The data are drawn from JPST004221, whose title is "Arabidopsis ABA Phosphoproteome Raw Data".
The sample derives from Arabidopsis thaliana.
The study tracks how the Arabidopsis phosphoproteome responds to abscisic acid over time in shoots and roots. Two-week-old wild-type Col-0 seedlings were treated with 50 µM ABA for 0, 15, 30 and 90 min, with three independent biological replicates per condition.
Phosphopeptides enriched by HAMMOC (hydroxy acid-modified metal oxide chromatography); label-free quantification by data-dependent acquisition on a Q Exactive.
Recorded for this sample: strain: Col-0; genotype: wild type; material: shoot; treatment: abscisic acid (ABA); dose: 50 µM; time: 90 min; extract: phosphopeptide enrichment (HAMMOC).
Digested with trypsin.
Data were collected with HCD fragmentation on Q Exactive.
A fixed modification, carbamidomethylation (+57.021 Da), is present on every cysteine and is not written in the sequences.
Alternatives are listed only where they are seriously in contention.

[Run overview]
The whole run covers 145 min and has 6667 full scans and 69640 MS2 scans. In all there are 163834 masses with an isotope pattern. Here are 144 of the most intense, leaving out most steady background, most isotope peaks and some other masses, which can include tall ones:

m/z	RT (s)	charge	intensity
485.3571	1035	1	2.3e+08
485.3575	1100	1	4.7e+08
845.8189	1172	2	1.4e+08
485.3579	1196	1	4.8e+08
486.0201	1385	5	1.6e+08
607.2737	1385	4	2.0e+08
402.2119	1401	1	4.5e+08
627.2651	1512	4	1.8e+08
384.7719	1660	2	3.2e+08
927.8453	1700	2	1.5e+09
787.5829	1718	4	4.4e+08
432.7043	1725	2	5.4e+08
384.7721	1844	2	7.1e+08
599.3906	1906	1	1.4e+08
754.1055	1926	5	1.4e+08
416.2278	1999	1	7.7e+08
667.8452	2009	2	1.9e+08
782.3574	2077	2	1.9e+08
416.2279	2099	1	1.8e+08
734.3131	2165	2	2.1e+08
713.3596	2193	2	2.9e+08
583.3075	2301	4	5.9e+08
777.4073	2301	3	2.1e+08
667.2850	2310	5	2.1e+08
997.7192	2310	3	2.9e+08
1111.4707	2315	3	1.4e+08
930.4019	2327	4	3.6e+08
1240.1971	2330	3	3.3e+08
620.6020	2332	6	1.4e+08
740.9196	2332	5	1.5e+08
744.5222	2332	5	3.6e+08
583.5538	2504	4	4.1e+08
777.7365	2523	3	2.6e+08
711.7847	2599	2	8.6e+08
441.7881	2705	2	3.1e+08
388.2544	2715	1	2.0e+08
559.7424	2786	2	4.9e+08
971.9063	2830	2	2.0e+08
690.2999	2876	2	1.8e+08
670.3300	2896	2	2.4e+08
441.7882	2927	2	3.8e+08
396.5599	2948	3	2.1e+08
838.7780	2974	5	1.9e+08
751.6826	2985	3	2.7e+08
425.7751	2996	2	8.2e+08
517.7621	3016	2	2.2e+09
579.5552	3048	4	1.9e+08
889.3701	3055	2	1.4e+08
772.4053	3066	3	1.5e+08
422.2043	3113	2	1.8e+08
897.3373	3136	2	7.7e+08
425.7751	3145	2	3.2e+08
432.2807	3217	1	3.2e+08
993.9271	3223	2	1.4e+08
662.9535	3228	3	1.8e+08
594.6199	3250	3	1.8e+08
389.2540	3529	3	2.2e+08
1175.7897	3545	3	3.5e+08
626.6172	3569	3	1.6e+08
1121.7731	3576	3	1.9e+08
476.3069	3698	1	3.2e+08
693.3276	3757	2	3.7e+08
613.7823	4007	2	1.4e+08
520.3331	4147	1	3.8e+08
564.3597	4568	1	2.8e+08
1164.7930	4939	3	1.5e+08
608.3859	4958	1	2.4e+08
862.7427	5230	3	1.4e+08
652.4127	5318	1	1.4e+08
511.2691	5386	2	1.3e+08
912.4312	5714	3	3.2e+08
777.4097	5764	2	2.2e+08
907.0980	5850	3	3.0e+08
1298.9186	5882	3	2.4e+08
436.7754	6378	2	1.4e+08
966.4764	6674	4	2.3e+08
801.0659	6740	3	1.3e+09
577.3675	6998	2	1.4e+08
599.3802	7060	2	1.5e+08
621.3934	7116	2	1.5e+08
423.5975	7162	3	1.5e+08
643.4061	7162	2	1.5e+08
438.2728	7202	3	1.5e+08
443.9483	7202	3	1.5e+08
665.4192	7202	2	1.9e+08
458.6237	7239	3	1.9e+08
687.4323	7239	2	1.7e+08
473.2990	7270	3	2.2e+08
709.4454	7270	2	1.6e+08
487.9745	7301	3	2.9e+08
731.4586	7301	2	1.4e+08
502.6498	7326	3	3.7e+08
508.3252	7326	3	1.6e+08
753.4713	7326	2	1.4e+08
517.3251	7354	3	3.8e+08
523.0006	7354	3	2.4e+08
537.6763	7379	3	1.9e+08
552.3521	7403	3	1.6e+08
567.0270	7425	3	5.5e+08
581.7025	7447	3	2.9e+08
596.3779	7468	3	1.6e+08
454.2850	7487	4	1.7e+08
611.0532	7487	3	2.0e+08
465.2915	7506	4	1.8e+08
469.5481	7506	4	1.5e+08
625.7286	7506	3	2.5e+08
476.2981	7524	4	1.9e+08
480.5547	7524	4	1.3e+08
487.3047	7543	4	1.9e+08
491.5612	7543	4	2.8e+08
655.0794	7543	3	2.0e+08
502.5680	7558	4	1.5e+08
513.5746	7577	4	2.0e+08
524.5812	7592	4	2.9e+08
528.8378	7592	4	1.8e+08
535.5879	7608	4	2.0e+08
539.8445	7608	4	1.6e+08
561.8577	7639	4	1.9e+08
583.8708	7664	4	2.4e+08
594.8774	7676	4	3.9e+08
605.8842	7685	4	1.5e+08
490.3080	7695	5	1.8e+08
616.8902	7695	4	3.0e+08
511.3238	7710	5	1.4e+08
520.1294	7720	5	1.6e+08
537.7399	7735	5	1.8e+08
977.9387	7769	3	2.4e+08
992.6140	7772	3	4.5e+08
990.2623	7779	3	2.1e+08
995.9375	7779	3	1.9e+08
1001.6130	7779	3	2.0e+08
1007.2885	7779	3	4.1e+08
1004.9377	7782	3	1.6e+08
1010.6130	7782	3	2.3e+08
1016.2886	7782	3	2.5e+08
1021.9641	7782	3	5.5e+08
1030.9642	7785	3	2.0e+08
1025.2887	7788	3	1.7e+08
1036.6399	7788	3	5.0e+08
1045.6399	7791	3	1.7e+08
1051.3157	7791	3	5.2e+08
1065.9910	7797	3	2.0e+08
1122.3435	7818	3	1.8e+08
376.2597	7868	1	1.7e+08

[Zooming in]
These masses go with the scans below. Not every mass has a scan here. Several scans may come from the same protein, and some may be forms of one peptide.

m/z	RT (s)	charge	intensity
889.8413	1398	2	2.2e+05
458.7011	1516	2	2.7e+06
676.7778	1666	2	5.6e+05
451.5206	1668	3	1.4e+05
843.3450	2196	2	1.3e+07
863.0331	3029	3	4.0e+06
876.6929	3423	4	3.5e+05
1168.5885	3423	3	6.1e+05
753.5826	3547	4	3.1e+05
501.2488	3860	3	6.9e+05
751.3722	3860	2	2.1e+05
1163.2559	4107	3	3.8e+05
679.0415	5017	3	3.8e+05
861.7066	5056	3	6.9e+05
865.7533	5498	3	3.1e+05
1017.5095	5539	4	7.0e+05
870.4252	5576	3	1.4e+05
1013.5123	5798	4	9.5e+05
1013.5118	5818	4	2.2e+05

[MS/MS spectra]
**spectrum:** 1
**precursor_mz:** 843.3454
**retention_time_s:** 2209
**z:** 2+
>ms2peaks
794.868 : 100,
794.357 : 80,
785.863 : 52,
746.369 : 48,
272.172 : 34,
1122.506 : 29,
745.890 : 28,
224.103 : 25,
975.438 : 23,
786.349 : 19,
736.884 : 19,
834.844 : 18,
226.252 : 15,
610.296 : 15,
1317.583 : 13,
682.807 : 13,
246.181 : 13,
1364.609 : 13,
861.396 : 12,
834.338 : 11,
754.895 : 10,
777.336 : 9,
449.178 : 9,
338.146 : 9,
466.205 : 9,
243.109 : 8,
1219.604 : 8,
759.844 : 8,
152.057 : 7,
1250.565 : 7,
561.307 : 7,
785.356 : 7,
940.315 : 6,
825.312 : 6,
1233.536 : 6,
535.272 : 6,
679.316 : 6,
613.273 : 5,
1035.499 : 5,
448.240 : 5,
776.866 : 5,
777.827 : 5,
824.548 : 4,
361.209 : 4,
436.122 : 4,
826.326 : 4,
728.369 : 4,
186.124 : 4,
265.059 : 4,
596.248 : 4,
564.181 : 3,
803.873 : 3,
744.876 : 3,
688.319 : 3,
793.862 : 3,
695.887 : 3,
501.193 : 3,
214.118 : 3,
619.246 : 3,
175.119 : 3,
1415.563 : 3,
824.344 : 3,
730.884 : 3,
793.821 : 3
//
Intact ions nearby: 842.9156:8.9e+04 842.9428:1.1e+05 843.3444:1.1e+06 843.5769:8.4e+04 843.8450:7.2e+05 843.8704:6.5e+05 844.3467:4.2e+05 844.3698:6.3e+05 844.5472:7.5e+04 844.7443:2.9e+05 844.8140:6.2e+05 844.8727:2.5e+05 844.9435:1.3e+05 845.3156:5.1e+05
Putative peptide: S(ph)PGNQFNDPNSSDVK [confident, 99%]
Fragment assignments: y2 (246.181); y3 (361.209); y4 (448.240); y5 (535.272); y7 (746.369); y8 (861.396); y9 (975.438); y10 (1122.506); y11 (1250.565); y12 (1364.609); y12 2+ (682.807); y14 2+ (759.844); b2 (265.059); b4 (436.122); b5 (564.181); b8 (940.315); y11-NH3 (1233.536); b3-H3PO4 (224.103); b4-H3PO4 (338.146); b5-H3PO4 (466.205); b6-H3PO4 (613.273); prec-H3PO4 2+ (794.357); prec-H2O 2+ (834.338); int NQ (243.109); int PNSSD (501.193); prec-H2O 2+ isotope (834.844)

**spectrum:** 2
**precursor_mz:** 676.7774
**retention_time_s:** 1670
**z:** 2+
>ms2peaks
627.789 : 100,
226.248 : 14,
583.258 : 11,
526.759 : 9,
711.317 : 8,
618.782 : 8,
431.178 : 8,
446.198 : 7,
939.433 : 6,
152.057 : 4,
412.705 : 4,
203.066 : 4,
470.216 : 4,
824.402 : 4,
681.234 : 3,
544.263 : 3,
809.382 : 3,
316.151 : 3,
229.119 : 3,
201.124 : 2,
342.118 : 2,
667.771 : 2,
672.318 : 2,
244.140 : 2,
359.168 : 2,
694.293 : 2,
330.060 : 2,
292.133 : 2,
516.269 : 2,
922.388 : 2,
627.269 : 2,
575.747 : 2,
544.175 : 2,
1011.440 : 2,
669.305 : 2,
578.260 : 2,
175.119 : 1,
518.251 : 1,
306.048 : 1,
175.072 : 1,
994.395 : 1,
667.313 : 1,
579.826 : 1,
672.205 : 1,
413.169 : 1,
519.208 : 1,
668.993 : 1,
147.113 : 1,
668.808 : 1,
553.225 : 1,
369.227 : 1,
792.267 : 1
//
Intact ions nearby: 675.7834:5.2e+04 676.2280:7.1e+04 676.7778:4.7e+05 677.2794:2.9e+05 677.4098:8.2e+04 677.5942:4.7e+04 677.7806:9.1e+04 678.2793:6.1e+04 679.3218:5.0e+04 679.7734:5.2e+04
Putative peptide: SDLDLQHSDS(ph)R [confident, 99%]
Fragment assignments: y1 (175.119); y2 (342.118); y4 (544.175); y5 (681.234); y7 (922.388); y8 2+ (519.208); y9 2+ (575.747); b2 (203.066); b3 (316.151); b4 (431.178); b5 (544.263); b6 (672.318); b7 (809.382); b9 (1011.440); y2-H3PO4 (244.140); y3-H3PO4 (359.168); y4-H3PO4 (446.198); y5-H3PO4 (583.258); y5-H3PO4 2+ (292.133); y6-H3PO4 (711.317); y6-NH3 (792.267); y7-H3PO4 (824.402); y7-H3PO4 2+ (412.705); y8-H3PO4 (939.433); y8-H3PO4 2+ (470.216); y9-H3PO4 2+ (526.759); b4-H2O (413.169); a2 (175.072); a5 (516.269); prec-H3PO4 2+ (627.789); prec-H2O 2+ (667.771); int DL-CO (201.124); int DL (229.119)

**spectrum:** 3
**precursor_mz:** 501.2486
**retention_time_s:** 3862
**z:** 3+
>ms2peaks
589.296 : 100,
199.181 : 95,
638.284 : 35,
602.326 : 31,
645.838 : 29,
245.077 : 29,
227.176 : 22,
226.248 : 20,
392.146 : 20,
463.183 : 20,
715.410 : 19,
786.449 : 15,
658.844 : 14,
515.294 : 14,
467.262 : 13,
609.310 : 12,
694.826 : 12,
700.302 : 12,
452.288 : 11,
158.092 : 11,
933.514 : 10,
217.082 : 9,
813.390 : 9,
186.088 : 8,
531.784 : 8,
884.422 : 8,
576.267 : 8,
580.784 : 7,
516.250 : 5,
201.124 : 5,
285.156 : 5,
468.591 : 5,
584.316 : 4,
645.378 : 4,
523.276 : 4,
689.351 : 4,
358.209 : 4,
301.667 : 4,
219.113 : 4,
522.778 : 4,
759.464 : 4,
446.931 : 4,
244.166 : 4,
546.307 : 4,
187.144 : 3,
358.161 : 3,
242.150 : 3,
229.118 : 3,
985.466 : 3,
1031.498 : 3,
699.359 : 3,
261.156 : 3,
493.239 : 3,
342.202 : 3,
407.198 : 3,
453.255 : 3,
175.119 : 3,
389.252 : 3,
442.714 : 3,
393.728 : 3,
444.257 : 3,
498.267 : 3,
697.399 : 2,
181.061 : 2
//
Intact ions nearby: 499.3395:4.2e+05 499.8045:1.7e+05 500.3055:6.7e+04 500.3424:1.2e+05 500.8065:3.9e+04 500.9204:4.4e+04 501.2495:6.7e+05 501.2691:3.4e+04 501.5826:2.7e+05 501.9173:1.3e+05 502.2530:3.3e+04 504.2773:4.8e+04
Putative peptide: LIDEFALSGS(ph)KNK [fairly confident, 85%] or LIDEFALS(ph)GSKNK [doubtful, 15%]
The peaks do not settle the modification site.
Fragment assignments (first sequence): y2 (261.156); y3 (389.252); y6 (700.302); y7 (813.390); y7 2+ (407.198); y8 (884.422); y8 2+ (442.714); y9 (1031.498); y9 2+ (516.250); y11 2+ (638.284); y12 2+ (694.826); b2 (227.176); b3 (342.202); b6 (689.351); y5-H3PO4 (515.294); y6-H3PO4 (602.326); y6-H3PO4 2+ (301.667); y7-H3PO4 (715.410); y7-H3PO4 2+ (358.209); y8-H3PO4 (786.449); y8-H3PO4 2+ (393.728); y9-H3PO4 (933.514); y9-H3PO4 2+ (467.262); y10-H3PO4 2+ (531.784); y11-H3PO4 2+ (589.296); y12-H3PO4 2+ (645.838); a2 (199.181); prec-H3PO4 3+ (468.591); int LS (201.124); int DE-CO (217.082); int FA (219.113); int ID (229.118); int DE (245.077); int IDE (358.161); int DEF (392.146); int DEFA (463.183)

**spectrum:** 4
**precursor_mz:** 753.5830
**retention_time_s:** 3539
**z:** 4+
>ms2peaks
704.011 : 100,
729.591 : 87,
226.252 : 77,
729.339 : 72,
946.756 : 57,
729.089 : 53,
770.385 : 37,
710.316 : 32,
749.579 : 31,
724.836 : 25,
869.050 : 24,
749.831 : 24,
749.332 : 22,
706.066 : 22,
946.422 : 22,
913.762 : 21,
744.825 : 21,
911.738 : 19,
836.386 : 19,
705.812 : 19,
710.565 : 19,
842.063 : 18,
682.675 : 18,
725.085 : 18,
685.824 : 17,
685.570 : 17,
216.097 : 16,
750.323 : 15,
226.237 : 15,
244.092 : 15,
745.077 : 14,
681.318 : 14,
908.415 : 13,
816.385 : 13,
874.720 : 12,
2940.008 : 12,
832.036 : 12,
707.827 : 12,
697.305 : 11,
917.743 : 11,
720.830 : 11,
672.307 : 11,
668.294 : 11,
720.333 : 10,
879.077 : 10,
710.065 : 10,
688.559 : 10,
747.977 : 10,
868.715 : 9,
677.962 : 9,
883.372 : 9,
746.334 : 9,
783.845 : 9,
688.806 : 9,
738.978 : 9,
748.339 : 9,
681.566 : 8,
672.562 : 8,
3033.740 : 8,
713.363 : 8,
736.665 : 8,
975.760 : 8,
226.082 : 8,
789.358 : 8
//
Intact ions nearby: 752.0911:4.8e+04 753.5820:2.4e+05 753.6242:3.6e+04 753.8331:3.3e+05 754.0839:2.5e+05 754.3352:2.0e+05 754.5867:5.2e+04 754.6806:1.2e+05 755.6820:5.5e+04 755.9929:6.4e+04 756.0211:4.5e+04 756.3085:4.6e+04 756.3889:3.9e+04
Putative peptide: SSSQQEQHEQIYHQNS(ph)HLGSFNFAK [leaning, 80%] or something else [doubtful, 20%]
Fragment assignments: y6 (713.363); y7 (770.385); y13 2+ (783.845); y18 3+ (746.334); y20 3+ (832.036); y21 3+ (874.720); y23 3+ (946.422); y23 4+ (710.065); b18 3+ (747.977); y14-H3PO4 2+ (816.385); b3-H2O (244.092); prec-H3PO4 4+ (729.089); prec-NH3 4+ (749.332); y23 4+ isotope (710.316); y23 4+ 2nd isotope (710.565); prec-H3PO4 4+ isotope (729.339); prec-H3PO4 4+ 2nd isotope (729.591); prec-NH3 4+ isotope (749.579); prec-NH3 4+ 2nd isotope (749.831); y23 3+ isotope (946.756)

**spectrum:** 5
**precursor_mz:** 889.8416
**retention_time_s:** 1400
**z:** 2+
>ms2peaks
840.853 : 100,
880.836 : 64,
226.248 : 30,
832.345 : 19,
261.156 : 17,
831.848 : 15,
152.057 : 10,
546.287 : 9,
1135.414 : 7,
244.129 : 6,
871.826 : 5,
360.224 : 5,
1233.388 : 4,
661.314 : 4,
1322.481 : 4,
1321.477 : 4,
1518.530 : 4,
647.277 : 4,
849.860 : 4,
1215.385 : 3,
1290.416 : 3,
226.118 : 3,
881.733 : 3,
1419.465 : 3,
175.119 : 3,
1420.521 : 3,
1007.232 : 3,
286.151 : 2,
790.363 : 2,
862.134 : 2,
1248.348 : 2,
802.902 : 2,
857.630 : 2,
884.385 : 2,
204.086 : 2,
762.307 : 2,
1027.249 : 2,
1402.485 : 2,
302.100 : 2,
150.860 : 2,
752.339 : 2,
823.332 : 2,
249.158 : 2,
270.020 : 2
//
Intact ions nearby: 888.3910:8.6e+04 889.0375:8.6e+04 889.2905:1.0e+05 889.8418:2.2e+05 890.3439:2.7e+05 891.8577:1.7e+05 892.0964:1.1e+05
Putative peptide: ERYES(ph)DEEDGEVNK [confident, 99%]
Fragment assignments: y2 (261.156); y3 (360.224); y5 (546.287); y6 (661.314); y7 (790.363); b2 (286.151); b9 (1233.388); b10 (1290.416); b11 (1419.465); b12 (1518.530); y2-NH3 (244.129); b5-H3PO4 (647.277); b6-H3PO4 (762.307); b9-H3PO4 (1135.414); b9-H2O (1215.385); b11-H3PO4 (1321.477); prec-H3PO4 2+ (840.853); prec-H2O 2+ (880.836); int EDG (302.100); b11-H3PO4 isotope (1322.481)

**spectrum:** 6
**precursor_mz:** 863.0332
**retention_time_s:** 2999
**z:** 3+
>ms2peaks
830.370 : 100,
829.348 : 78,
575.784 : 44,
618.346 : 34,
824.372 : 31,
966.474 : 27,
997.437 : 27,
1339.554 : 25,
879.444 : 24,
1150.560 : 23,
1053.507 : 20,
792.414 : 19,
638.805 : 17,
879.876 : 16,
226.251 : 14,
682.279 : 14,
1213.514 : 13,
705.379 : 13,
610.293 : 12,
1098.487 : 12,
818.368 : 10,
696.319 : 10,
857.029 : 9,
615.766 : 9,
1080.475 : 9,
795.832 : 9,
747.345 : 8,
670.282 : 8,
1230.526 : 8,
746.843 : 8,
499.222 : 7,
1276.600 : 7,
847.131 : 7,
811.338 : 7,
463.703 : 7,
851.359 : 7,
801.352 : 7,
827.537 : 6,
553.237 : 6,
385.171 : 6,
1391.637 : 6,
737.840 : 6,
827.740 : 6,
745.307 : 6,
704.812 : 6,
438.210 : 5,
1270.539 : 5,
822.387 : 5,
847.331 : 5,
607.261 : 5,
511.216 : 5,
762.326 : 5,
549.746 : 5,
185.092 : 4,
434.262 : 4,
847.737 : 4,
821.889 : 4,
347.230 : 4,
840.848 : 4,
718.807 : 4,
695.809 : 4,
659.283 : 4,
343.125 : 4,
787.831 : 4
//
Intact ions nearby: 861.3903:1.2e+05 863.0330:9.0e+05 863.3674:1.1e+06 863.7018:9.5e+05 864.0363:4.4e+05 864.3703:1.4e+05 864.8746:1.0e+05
Putative peptide: AGATHDEFPATNGS(ph)PSSSSSPSSSIK selected as M+1 [fairly confident, 90%]
Fragment assignments: y3 (347.230); y4 (434.262); y6 (618.346); y7 (705.379); y8 (792.414); y9 (879.444); y10 (966.474); y11 (1053.507); y12 (1150.560); y12 2+ (575.784); y13 2+ (659.283); b5 (438.210); b6 (553.237); b7 (682.279); b8 (829.348); b9 2+ (463.703); b10 (997.437); b10 2+ (499.222); b11 (1098.487); b11 2+ (549.746); y13-H3PO4 2+ (610.293); y14-H3PO4 (1276.600); y14-H3PO4 2+ (638.805); b8-H2O (811.338); b11-H2O (1080.475); a8 (801.352); prec-NH3 3+ (857.029); int PS (185.092)

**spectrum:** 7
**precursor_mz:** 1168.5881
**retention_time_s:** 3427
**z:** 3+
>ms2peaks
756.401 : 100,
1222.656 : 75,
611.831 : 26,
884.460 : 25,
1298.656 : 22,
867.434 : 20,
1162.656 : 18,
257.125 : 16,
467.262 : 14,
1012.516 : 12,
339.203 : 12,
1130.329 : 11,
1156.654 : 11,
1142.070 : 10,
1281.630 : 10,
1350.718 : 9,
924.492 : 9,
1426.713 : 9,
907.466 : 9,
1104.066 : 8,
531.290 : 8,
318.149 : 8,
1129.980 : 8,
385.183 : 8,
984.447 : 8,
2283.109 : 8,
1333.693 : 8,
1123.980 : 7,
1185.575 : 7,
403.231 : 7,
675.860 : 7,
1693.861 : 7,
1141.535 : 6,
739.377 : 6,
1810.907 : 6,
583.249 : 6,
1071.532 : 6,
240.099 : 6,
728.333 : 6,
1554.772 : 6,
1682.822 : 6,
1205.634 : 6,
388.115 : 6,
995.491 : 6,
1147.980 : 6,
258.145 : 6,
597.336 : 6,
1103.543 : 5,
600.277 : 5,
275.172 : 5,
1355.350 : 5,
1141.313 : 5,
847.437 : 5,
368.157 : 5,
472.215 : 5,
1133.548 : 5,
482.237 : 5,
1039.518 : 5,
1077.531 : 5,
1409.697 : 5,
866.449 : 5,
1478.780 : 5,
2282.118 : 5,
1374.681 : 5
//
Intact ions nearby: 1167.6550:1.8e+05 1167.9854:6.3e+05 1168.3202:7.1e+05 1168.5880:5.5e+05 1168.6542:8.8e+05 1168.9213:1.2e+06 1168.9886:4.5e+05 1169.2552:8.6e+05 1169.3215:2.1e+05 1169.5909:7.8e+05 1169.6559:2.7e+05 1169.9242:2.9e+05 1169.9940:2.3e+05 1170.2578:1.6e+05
Putative peptide: LLNQQNNVM(ox)NIQQQQSQQQPLQQPQQQQK [confident, 99%]
Fragment assignments: y2 (275.172); y3 (403.231); y4 (531.290); y6 (756.401); y7 (884.460); y8 (1012.516); y10 (1222.656); y10 2+ (611.831); y11 (1350.718); y11 2+ (675.860); y12 (1478.780); y14 (1693.861); y14 2+ (847.437); y17 2+ (1039.518); y18 2+ (1103.543); b5 (597.336); b8 (924.492); b9 (1071.532); b10 (1185.575); b11 (1298.656); b12 (1426.713); b13 (1554.772); b14 (1682.822); b15 (1810.907); b19 (2282.118); y2-NH3 (258.145); y6-NH3 (739.377); y7-NH3 (867.434); y8-NH3 (995.491); y10-NH3 (1205.634); y11-NH3 (1333.693); b8-NH3 (907.466); b11-NH3 (1281.630); b12-NH3 (1409.697); int QQ (257.125); int QPL (339.203); int QQQ (385.183); int QQPL (467.262); int QQQS (472.215); int QQQP (482.237); b19 isotope (2283.109)

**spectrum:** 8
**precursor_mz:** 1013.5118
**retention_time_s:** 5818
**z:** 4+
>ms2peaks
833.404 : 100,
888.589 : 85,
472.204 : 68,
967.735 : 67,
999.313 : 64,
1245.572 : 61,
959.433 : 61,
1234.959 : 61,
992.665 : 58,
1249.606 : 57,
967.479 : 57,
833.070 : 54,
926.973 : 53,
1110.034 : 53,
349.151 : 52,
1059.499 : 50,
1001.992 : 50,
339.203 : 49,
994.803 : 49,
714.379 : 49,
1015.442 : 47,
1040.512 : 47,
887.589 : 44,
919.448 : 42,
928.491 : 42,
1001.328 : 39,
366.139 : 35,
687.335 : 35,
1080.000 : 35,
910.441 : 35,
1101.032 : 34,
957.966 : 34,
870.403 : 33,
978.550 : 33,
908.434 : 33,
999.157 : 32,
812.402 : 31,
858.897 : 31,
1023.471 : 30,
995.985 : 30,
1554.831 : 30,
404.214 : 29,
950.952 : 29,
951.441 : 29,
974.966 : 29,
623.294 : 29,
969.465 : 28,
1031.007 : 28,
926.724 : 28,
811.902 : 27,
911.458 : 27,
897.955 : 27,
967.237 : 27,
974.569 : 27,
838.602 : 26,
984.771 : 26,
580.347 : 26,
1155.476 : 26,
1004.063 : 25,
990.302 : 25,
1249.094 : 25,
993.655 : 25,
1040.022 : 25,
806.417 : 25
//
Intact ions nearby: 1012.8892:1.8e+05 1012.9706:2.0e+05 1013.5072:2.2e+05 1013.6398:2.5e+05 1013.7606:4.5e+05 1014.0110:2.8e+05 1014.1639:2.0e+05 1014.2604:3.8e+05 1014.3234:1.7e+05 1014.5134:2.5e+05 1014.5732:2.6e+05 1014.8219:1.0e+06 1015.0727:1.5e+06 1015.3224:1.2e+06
Putative peptide: ANYPLQQLKPGAVSSPQLLQGAS(ph)PQMSQHLSPQVDQK [leaning, 75%] or ANYPLQQLKPGAVSSPQLLQGASPQMSQHLS(ph)PQVDQK [doubtful, 15%]
The peaks do not settle the modification site.
Fragment assignments (first sequence): y6 (714.379); y14 2+ (811.902); y17 2+ (959.433); y18 2+ (1023.471); y19 2+ (1080.000); y22 2+ (1249.094); y22 3+ (833.070); y28 3+ (999.157); y34 3+ (1234.959); y35 4+ (967.237); b3 (349.151); b8 (928.491); b15 (1554.831); y11-NH3 (1249.606); y17-H3PO4 2+ (910.441); y19-H3PO4 2+ (1031.007); b8-NH3 (911.458); int PLQ (339.203); int PLQQL (580.347); y14 2+ isotope (812.402); y22 3+ isotope (833.404)

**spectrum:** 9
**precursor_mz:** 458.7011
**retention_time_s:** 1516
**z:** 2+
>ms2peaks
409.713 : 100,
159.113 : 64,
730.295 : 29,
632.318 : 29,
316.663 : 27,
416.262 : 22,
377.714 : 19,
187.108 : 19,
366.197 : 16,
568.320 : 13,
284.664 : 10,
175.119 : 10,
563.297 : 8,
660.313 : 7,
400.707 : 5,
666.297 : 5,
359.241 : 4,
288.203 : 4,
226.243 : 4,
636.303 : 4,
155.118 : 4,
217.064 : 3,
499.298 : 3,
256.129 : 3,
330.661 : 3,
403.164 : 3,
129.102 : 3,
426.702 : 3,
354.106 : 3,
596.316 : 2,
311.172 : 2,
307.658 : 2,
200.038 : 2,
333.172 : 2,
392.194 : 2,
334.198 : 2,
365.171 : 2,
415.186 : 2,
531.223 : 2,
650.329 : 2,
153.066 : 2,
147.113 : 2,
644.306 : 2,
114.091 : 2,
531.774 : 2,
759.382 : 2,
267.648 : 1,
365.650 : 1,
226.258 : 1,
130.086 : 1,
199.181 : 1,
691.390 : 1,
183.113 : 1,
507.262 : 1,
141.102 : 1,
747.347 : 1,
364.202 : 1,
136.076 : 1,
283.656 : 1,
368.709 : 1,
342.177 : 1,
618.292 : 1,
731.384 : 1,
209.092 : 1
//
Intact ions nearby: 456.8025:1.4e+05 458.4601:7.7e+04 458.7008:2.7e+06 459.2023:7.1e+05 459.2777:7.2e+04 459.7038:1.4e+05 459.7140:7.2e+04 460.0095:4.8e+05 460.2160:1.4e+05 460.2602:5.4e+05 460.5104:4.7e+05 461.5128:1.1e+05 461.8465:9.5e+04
Putative peptide: SVS(ph)M(ox)GAIR [confident, 98%]
Fragment assignments: y1 (175.119); y2 (288.203); y3 (359.241); y4 (416.262); y5 (563.297); y6 (730.295); y6 2+ (365.650); y7 2+ (415.186); b2 (187.108); b3 (354.106); y5-CH4SO (499.298); y6-H3PO4 (632.318); y6-CH4SO (666.297); y6-H3PO4 2+ (316.663); y7-H3PO4 (731.384); y7-H3PO4 2+ (366.197); b3-H3PO4 (256.129); b4-H3PO4 (403.164); b6-H3PO4 (531.223); b7-H3PO4 (644.306); a2 (159.113); prec-H3PO4 2+ (409.713); prec-CH4SO 2+ (426.702)

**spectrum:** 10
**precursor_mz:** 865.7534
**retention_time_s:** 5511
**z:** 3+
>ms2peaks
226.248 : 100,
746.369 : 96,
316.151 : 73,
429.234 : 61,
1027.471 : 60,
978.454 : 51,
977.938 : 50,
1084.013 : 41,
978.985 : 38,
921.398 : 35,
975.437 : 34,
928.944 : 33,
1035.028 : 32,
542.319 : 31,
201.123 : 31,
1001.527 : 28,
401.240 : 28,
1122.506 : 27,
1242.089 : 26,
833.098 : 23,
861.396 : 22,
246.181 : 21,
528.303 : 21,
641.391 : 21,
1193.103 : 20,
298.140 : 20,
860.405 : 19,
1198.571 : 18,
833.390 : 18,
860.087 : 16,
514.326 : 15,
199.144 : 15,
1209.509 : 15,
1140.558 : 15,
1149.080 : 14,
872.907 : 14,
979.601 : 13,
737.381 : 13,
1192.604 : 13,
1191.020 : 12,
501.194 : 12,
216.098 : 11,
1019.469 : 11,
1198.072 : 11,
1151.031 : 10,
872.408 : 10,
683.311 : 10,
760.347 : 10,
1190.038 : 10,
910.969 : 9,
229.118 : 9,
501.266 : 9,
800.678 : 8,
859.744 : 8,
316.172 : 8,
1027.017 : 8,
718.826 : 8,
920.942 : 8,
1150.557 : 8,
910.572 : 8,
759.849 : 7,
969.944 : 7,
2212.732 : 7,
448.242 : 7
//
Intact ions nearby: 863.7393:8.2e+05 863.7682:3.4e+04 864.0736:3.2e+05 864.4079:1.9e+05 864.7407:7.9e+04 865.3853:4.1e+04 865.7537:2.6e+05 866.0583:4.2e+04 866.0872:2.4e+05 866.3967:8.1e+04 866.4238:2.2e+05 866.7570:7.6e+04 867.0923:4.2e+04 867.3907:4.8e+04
Compared with scan 1, this peptide measures about 909.56 Da heavier. Recurring here: scan 1's y2, y4, y7, y8, y9, y10 and y14 2+.
Putative peptide: ISDLLVIRS(ph)PGNQFNDPNSSDVK [confident, 99%]
Fragment assignments: y2 (246.181); y4 (448.242); y7 (746.369); y8 (861.396); y9 (975.437); y10 (1122.506); y14 2+ (759.849); y16 2+ (921.398); y17 2+ (977.938); y18 2+ (1027.471); y19 2+ (1084.013); y20 2+ (1140.558); y21 2+ (1198.072); b2 (201.123); b3 (316.151); b4 (429.234); b5 (542.319); b6 (641.391); b8 (910.572); b13 2+ (737.381); y16-H3PO4 2+ (872.408); y17-H3PO4 2+ (928.944); y19-H3PO4 2+ (1035.028); y21-H3PO4 2+ (1149.080); y22-H3PO4 2+ (1192.604); b3-H2O (298.140); b9-H3PO4 (979.601); a4 (401.240); a5 (514.326); prec-H3PO4 3+ (833.098); prec-H2O 3+ (859.744); prec-NH3 3+ (860.087); int DL (229.118); int PNSSD (501.194); y14 2+ isotope (760.347); y16-H3PO4 2+ isotope (872.907); y22-H3PO4 2+ isotope (1193.103); y21 2+ isotope (1198.571)

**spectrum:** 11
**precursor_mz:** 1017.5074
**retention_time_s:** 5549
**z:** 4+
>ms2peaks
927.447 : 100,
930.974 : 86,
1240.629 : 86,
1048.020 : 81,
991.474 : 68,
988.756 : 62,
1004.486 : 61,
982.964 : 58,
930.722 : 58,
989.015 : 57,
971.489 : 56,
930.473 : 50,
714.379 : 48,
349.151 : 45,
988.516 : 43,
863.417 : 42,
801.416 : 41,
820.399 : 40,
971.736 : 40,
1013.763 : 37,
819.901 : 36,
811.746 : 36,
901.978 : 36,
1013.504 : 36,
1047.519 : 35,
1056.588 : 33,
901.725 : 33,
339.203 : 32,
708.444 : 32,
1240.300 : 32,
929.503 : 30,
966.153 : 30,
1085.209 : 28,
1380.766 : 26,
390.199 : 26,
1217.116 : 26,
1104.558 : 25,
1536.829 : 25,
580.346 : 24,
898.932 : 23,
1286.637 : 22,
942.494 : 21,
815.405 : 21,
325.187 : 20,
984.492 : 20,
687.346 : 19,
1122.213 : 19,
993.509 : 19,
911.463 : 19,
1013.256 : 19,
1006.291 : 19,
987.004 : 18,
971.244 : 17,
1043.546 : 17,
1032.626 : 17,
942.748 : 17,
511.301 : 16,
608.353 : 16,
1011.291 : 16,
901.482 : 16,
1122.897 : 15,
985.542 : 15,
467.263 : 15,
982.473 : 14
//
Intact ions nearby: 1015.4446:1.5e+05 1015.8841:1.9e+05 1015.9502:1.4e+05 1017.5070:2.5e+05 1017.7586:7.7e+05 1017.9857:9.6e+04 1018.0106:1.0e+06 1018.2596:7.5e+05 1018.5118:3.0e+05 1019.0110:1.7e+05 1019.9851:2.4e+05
Putative peptide: ANYPLQQLKPGAVSS(ph)PQLLQGASPQM(ox)SQHLSPQVDQK [leaning, 80%] or ANYPLQQLKPGAVS(ph)SPQLLQGASPQM(ox)SQHLSPQVDQK [doubtful, 10%]
The peaks do not settle the modification site.
Fragment assignments (first sequence): y3 (390.199); y6 (714.379); y7 (801.416); y14 2+ (819.901); y15 2+ (863.417); y16 2+ (898.932); y17 2+ (927.447); y18 2+ (991.474); y19 2+ (1048.020); y20 2+ (1104.558); y22 2+ (1217.116); y22 3+ (811.746); y28 3+ (1004.486); y34 3+ (1240.300); y34 4+ (930.473); y35 4+ (971.244); b3 (349.151); b6 (687.346); b7 (815.405); b9 (1056.588); b13 (1380.766); b18 2+ (987.004); b19 2+ (1043.546); y18-H2O 2+ (982.473); y18-NH3 2+ (982.964); b8-NH3 (911.463); b15-H3PO4 (1536.829); prec-NH3 4+ (1013.256); int PQV (325.187); int PLQ (339.203); int PLQQ (467.263); int PLQQL (580.346); int PLQQLK (708.444); y14 2+ isotope (820.399); y34 4+ isotope (930.722); y34 4+ 2nd isotope (930.974); y35 4+ isotope (971.489); y35 4+ 2nd isotope (971.736); prec-NH3 4+ isotope (1013.504); prec-NH3 4+ 2nd isotope (1013.763); y34 3+ isotope (1240.629)

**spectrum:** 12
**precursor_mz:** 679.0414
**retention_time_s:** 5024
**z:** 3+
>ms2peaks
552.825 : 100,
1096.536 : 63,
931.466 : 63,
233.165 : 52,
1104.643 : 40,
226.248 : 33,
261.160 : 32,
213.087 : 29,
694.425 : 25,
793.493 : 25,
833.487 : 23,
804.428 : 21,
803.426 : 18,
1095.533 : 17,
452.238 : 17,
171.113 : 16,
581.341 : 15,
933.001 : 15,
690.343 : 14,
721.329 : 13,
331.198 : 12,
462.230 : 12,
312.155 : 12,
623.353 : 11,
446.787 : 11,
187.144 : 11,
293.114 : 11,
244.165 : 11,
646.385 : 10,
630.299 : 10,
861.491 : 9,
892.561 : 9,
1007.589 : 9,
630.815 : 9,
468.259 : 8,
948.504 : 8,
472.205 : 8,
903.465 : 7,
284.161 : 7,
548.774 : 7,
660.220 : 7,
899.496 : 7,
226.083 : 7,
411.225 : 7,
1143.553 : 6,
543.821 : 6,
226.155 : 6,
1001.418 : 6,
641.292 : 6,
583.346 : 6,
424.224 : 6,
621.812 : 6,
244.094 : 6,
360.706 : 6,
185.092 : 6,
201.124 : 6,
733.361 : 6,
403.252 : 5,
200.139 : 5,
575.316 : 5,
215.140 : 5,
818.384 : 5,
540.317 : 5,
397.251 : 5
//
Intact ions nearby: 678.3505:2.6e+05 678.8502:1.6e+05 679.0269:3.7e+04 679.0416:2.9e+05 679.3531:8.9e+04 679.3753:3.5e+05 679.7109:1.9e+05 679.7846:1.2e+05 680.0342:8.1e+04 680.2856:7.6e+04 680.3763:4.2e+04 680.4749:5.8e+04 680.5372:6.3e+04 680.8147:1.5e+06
Putative peptide: GISGPKT(ph)PLPDVVIIHSPK [leaning, 75%] or GIS(ph)GPKTPLPDVVIIHSPK [doubtful, 20%]
The peaks do not settle the modification site.
Fragment assignments (first sequence): y2 (244.165); y3 (331.198); y4 (468.259); y5 (581.341); y6 (694.425); y7 (793.493); y7 2+ (397.251); y8 (892.561); y8 2+ (446.787); y9 (1007.589); y10 (1104.643); y10 2+ (552.825); y17 2+ (933.001); b2 (171.113); b6 (540.317); b7 (721.329); b8 (818.384); b9 (931.466); b11 (1143.553); b12 2+ (621.812); y2-H2O (226.155); y10-H2O 2+ (543.821); b7-H3PO4 (623.353); b8-H3PO4 2+ (360.706); b9-H3PO4 (833.487); a9 (903.465); prec-H3PO4 3+ (646.385); int SP (185.092); int IS (201.124); int PD (213.087); int PDV (312.155); int PDVV (411.225)

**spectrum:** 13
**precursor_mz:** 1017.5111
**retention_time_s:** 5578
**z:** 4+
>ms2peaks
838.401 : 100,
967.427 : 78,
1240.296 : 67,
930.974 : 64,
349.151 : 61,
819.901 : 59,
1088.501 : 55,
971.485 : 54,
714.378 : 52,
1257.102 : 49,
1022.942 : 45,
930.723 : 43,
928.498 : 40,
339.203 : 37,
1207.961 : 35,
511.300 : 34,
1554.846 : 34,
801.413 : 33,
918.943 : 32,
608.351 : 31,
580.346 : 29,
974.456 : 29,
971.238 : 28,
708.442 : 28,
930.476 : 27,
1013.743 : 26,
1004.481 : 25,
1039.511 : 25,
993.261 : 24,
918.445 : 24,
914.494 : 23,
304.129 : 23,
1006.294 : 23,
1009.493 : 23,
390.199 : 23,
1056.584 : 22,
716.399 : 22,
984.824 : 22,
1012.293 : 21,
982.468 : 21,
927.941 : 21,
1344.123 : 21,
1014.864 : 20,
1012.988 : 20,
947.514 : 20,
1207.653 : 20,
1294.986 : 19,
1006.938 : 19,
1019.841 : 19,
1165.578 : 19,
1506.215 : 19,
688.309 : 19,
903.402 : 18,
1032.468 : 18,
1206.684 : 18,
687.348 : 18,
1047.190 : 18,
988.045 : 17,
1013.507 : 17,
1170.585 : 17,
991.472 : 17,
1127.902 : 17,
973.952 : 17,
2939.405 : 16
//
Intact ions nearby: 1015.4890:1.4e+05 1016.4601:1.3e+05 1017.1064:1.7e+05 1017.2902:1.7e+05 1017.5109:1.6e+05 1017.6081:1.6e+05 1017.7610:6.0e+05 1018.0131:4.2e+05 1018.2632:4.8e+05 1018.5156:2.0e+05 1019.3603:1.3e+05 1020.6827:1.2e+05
Putative peptide: ANYPLQQLKPGAVSSPQLLQGAS(ph)PQM(ox)SQHLSPQVDQK [fairly confident, 90%]
Fragment assignments: y3 (390.199); y6 (714.378); y7 (801.413); y8 (914.494); y14 2+ (819.901); y15 2+ (903.402); y17 2+ (967.427); y22 2+ (1257.102); y22 3+ (838.401); y24 2+ (1344.123); y28 2+ (1506.215); y28 3+ (1004.481); y29 3+ (1047.190); y33 3+ (1207.961); y34 3+ (1240.296); y34 4+ (930.476); y35 4+ (971.238); b3 (349.151); b6 (687.348); b8 (928.498); b9 (1056.584); b15 (1554.846); y17-H3PO4 2+ (918.445); y18-H3PO4 2+ (982.468); y18-NH3 2+ (1022.942); int PLQ (339.203); int PLQQL (580.346); int PLQQLK (708.442); y17-H3PO4 2+ isotope (918.943); y34 4+ isotope (930.723); y34 4+ 2nd isotope (930.974); y35 4+ isotope (971.485)

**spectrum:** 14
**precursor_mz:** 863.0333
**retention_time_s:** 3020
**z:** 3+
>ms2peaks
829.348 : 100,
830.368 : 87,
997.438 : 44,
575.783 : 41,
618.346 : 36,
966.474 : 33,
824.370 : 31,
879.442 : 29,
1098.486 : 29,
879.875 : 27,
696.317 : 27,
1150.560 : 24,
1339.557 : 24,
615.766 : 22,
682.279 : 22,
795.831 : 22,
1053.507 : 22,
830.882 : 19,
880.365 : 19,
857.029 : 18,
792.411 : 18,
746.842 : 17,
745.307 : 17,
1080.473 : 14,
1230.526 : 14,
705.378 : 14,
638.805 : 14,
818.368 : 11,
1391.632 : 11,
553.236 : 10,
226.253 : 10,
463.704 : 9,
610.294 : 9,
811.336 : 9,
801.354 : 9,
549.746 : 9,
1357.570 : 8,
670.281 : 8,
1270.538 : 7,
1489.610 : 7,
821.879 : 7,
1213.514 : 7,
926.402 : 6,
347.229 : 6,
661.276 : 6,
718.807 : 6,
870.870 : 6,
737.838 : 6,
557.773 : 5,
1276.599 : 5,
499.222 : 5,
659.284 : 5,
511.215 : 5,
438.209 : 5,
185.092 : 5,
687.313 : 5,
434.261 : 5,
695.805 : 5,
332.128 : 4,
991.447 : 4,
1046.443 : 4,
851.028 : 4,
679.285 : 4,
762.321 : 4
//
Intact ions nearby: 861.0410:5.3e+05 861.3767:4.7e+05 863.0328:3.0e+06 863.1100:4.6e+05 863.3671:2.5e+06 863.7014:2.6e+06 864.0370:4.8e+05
Putative peptide: AGATHDEFPATNGS(ph)PSSSSSPSSSIK selected as M+1 [fairly confident, 90%]
Fragment assignments: y3 (347.229); y4 (434.261); y6 (618.346); y7 (705.378); y8 (792.411); y9 (879.442); y10 (966.474); y11 (1053.507); y12 (1150.560); y12 2+ (575.783); y13 2+ (659.284); b5 (438.209); b6 (553.236); b7 (682.279); b8 (829.348); b9 (926.402); b9 2+ (463.704); b10 (997.438); b10 2+ (499.222); b11 (1098.486); b11 2+ (549.746); y13-H3PO4 2+ (610.294); y14-H3PO4 (1276.599); y14-H3PO4 2+ (638.805); y14-NH3 2+ (679.285); y18-NH3 2+ (870.870); b8-H2O (811.336); b11-H2O (1080.473); a8 (801.354); prec-NH3 3+ (857.029); int PS (185.092)

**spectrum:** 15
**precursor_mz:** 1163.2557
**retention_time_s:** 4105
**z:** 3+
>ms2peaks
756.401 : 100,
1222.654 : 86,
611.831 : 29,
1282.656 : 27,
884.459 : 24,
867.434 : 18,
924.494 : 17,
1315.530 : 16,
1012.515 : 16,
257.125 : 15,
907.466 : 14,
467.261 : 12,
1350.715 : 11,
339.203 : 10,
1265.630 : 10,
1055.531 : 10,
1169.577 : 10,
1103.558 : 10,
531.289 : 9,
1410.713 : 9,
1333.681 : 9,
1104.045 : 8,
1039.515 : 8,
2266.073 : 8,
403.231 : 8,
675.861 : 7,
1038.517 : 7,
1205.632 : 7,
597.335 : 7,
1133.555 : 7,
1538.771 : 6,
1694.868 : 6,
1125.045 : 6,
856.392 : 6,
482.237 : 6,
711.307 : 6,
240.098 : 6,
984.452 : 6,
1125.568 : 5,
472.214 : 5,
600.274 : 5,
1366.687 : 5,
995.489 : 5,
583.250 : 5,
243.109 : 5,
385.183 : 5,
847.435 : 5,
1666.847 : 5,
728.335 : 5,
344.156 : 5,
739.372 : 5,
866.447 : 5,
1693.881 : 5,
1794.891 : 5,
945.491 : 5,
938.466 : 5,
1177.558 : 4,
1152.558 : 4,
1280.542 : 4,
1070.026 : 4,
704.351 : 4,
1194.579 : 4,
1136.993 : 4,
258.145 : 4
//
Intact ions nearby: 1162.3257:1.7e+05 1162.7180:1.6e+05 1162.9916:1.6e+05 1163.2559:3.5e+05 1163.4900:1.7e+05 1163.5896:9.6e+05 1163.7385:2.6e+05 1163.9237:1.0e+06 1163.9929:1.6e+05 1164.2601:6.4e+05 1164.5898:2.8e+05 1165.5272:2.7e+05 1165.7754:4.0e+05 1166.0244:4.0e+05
Compared with scan 7, this peptide measures about 16.00 Da lighter. Shared peaks include scan 7's y8, y10, y10 2+, y11, y11 2+, y14 2+, y17 2+ and y18 2+. Moved by the same mass: scan 7's b9 to 1055.531, b10 to 1169.577, b11 to 1282.656, b12 to 1410.713, b13 to 1538.771.
Putative peptide: LLNQQNNVMNIQQQQSQQQPLQQPQQQQK [confident, 99%]
Fragment assignments: y3 (403.231); y4 (531.289); y6 (756.401); y7 (884.459); y8 (1012.515); y10 (1222.654); y10 2+ (611.831); y11 (1350.715); y11 2+ (675.861); y14 2+ (847.435); y17 2+ (1039.515); y18 2+ (1103.558); b5 (597.335); b8 (924.494); b9 (1055.531); b10 (1169.577); b11 (1282.656); b12 (1410.713); b13 (1538.771); b14 (1666.847); b15 (1794.891); y2-NH3 (258.145); y6-NH3 (739.372); y7-NH3 (867.434); y8-NH3 (995.489); y10-NH3 (1205.632); y11-NH3 (1333.681); b8-NH3 (907.466); b10-NH3 (1152.558); b11-NH3 (1265.630); int NQ (243.109); int QQ (257.125); int QPL (339.203); int QQS (344.156); int QQQ (385.183); int QQPL (467.261); int QQQS (472.214); int QQQP (482.237)

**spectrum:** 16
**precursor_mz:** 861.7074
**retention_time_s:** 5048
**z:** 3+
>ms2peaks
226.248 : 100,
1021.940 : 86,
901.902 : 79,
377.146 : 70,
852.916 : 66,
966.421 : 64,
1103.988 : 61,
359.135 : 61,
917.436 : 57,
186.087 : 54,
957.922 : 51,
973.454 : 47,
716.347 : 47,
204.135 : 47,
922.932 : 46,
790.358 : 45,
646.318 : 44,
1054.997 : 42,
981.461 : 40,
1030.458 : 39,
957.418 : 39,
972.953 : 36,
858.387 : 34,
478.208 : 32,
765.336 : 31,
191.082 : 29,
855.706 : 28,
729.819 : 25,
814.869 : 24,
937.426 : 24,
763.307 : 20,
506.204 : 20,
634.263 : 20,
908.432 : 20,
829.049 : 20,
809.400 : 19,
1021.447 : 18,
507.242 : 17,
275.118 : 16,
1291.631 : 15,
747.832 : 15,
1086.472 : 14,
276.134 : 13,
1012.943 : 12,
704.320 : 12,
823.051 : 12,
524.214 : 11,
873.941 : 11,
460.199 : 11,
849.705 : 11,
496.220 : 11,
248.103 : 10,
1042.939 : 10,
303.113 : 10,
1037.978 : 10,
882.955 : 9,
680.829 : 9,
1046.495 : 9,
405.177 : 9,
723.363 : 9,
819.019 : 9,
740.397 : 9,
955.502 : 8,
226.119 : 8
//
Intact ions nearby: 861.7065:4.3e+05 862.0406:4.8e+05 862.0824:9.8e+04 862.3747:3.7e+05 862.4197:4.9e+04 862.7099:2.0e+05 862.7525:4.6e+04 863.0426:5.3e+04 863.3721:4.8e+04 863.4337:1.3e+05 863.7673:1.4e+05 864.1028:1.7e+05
Putative peptide: no reliable match

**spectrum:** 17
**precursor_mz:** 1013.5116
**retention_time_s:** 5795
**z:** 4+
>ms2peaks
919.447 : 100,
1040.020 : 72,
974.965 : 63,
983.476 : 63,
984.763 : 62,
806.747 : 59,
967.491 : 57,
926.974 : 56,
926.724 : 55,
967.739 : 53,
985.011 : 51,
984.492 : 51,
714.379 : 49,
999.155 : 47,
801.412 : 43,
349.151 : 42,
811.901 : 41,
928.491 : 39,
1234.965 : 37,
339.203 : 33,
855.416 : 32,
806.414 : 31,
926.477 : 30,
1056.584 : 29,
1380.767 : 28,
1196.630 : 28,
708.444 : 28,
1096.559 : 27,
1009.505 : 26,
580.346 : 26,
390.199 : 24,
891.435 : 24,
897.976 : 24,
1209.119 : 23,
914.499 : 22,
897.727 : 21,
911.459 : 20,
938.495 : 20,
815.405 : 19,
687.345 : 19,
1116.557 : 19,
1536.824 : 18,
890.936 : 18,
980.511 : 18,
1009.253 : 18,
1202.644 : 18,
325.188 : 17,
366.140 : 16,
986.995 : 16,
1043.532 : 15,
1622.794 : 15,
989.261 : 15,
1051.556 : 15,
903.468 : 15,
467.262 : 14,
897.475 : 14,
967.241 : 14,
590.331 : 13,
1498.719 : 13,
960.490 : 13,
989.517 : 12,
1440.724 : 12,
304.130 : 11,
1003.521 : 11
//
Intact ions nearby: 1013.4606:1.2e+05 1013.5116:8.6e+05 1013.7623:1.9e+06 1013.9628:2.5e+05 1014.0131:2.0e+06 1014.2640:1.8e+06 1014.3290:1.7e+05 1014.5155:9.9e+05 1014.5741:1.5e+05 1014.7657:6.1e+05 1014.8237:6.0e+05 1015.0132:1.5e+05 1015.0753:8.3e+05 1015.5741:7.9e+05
Against scan 13, the neutral mass is about 16.00 Da lighter. Shared peaks include scan 13's b3, b6, b8, b9, y3, y6, y7 and y8. Moved by the same mass, divided by the ion's charge: that scan's y14 2+ to 811.901, y28 3+ to 999.155, y34 3+ to 1234.965, y34 4+ to 926.477, y35 4+ to 967.241.
Putative peptide: ANYPLQQLKPGAVSS(ph)PQLLQGASPQMSQHLSPQVDQK [fairly confident, 85%] or ANYPLQQLKPGAVS(ph)SPQLLQGASPQMSQHLSPQVDQK [doubtful, 10%]
The peaks do not settle the modification site.
Fragment assignments (first sequence): y3 (390.199); y6 (714.379); y7 (801.412); y8 (914.499); y9 (1051.556); y14 (1622.794); y14 2+ (811.901); y15 2+ (855.416); y16 2+ (890.936); y17 2+ (919.447); y18 2+ (983.476); y19 2+ (1040.020); y20 2+ (1096.559); y22 2+ (1209.119); y22 3+ (806.414); y28 3+ (999.155); y34 3+ (1234.965); y34 4+ (926.477); y35 4+ (967.241); b3 (349.151); b6 (687.345); b7 (815.405); b8 (928.491); b9 (1056.584); b13 (1380.767); b18 2+ (986.995); b19 2+ (1043.532); y8-NH3 (897.475); y18-NH3 2+ (974.965); b8-NH3 (911.459); b15-H3PO4 (1536.824); prec-NH3 4+ (1009.253); int PQV (325.188); int PLQ (339.203); int PLQQ (467.262); int PLQQL (580.346); int PLQQLK (708.444); y22 3+ isotope (806.747); y16 2+ isotope (891.435); y34 4+ isotope (926.724); y34 4+ 2nd isotope (926.974); y35 4+ isotope (967.491); y35 4+ 2nd isotope (967.739); prec-NH3 4+ isotope (1009.505)

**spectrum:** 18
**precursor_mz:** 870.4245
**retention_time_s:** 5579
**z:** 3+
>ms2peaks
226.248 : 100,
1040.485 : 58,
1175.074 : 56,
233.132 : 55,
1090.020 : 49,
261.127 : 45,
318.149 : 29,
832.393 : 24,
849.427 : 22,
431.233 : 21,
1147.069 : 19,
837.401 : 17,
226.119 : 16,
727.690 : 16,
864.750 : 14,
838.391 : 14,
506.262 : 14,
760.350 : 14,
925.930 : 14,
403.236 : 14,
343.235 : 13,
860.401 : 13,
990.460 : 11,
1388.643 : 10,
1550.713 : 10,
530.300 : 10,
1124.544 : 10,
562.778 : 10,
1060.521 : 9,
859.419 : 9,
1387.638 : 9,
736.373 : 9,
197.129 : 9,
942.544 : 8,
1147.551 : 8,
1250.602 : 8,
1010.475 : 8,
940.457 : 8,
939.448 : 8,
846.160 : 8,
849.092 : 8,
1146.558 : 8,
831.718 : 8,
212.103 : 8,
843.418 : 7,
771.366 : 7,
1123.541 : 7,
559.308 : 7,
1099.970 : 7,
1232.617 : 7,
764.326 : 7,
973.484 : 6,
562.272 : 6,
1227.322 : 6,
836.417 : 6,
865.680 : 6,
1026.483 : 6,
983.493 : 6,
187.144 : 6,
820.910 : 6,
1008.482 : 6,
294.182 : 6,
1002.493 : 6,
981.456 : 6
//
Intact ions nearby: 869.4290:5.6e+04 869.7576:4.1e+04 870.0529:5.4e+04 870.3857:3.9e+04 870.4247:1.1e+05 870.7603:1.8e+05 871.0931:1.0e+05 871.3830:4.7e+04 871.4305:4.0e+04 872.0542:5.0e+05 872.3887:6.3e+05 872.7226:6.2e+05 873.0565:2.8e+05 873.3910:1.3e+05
Putative peptide: M(ox)LGLVTQNSVYHW(kyn)SIEGDSEPVK [fairly confident, 90%]
Fragment assignments: y3 (343.235); y5 (559.308); y8 (860.401); y9 (973.484); y10 (1060.521); y11 (1250.602); y12 (1387.638); y13 (1550.713); y16 2+ (925.930); y18 2+ (1040.485); y19 2+ (1090.020); y20 2+ (1146.558); y21 2+ (1175.074); b2 (261.127); b3 (318.149); b4 (431.233); b5 (530.300); y17-NH3 2+ (981.456); b2-CH4SO (197.129); a2 (233.132); a4 (403.236); prec-CH4SO 3+ (849.092); prec-NH3 3+ (864.750); prec-CH4SO 3+ isotope (849.427); y20 2+ isotope (1147.069); y12 isotope (1388.643)

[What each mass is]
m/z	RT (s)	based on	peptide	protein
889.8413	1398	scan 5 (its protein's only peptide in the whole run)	ERYES(ph)DEEDGEVNK	Uncharacterized protein (Q8LEX6) (rests on one peptide)
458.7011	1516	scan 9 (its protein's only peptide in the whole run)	SVS(ph)M(ox)GAIR	hypothetical protein (A0A7G2ED76) (rests on one peptide)
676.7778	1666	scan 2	SDLDLQHSDS(ph)R	NET2D
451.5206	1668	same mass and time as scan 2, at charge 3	SDLDLQHSDS(ph)R	NET2D
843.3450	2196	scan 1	S(ph)PGNQFNDPNSSDVK	At1g63850
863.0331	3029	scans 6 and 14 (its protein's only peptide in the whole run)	AGATHDEFPATNGS(ph)PSSSSSPSSSIK selected as M+1	FUT12 (rests on one peptide)
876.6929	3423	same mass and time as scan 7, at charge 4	LLNQQNNVM(ox)NIQQQQSQQQPLQQPQQQQK	MED15A
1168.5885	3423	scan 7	LLNQQNNVM(ox)NIQQQQSQQQPLQQPQQQQK	MED15A
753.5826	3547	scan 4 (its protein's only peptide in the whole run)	SSSQQEQHEQIYHQNS(ph)HLGSFNFAK (uncertain)	At2g29020/T9I4.10 (O81071), if the peptide is right (rests on one peptide)
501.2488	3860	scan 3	LIDEFALSGS(ph)KNK (site uncertain)	NET2D
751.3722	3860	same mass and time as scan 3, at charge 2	LIDEFALSGS(ph)KNK (site uncertain)	NET2D
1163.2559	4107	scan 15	LLNQQNNVMNIQQQQSQQQPLQQPQQQQK	MED15A
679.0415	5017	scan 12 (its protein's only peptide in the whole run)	GISGPKT(ph)PLPDVVIIHSPK (site uncertain)	RPS3B (rests on one peptide)
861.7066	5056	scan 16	unknown	-
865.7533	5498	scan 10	ISDLLVIRS(ph)PGNQFNDPNSSDVK	At1g63850
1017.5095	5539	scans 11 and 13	ANYPLQQLKPGAVSSPQLLQGAS(ph)PQM(ox)SQHLSPQVDQK	MED15A
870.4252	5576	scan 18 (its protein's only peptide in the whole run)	M(ox)LGLVTQNSVYHW(kyn)SIEGDSEPVK	CHC2 (rests on one peptide)
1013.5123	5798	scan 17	ANYPLQQLKPGAVSS(ph)PQLLQGASPQMSQHLSPQVDQK (site uncertain)	MED15A
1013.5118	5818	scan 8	ANYPLQQLKPGAVSSPQLLQGAS(ph)PQMSQHLSPQVDQK (site uncertain)	MED15A

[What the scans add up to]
- Scans 1 and 10: 2 peptides of BTB/POZ domain-containing protein At1g63850 (At1g63850, Q9CAJ9). These scans cover residues 122-144 of its 548 residues.
- Scans 2 and 3: 2 peptides of Protein NETWORKED 2D (NET2D, F4IJK1). These scans cover residues 887-910 of its 947 residues.
- Scans 7, 8, 11, 13, 15 and 17: 2 peptides of Mediator of RNA polymerase II transcription subunit 15a (MED15A, F4I171). These scans cover residues 391-419 and 906-942 of its 1335 residues.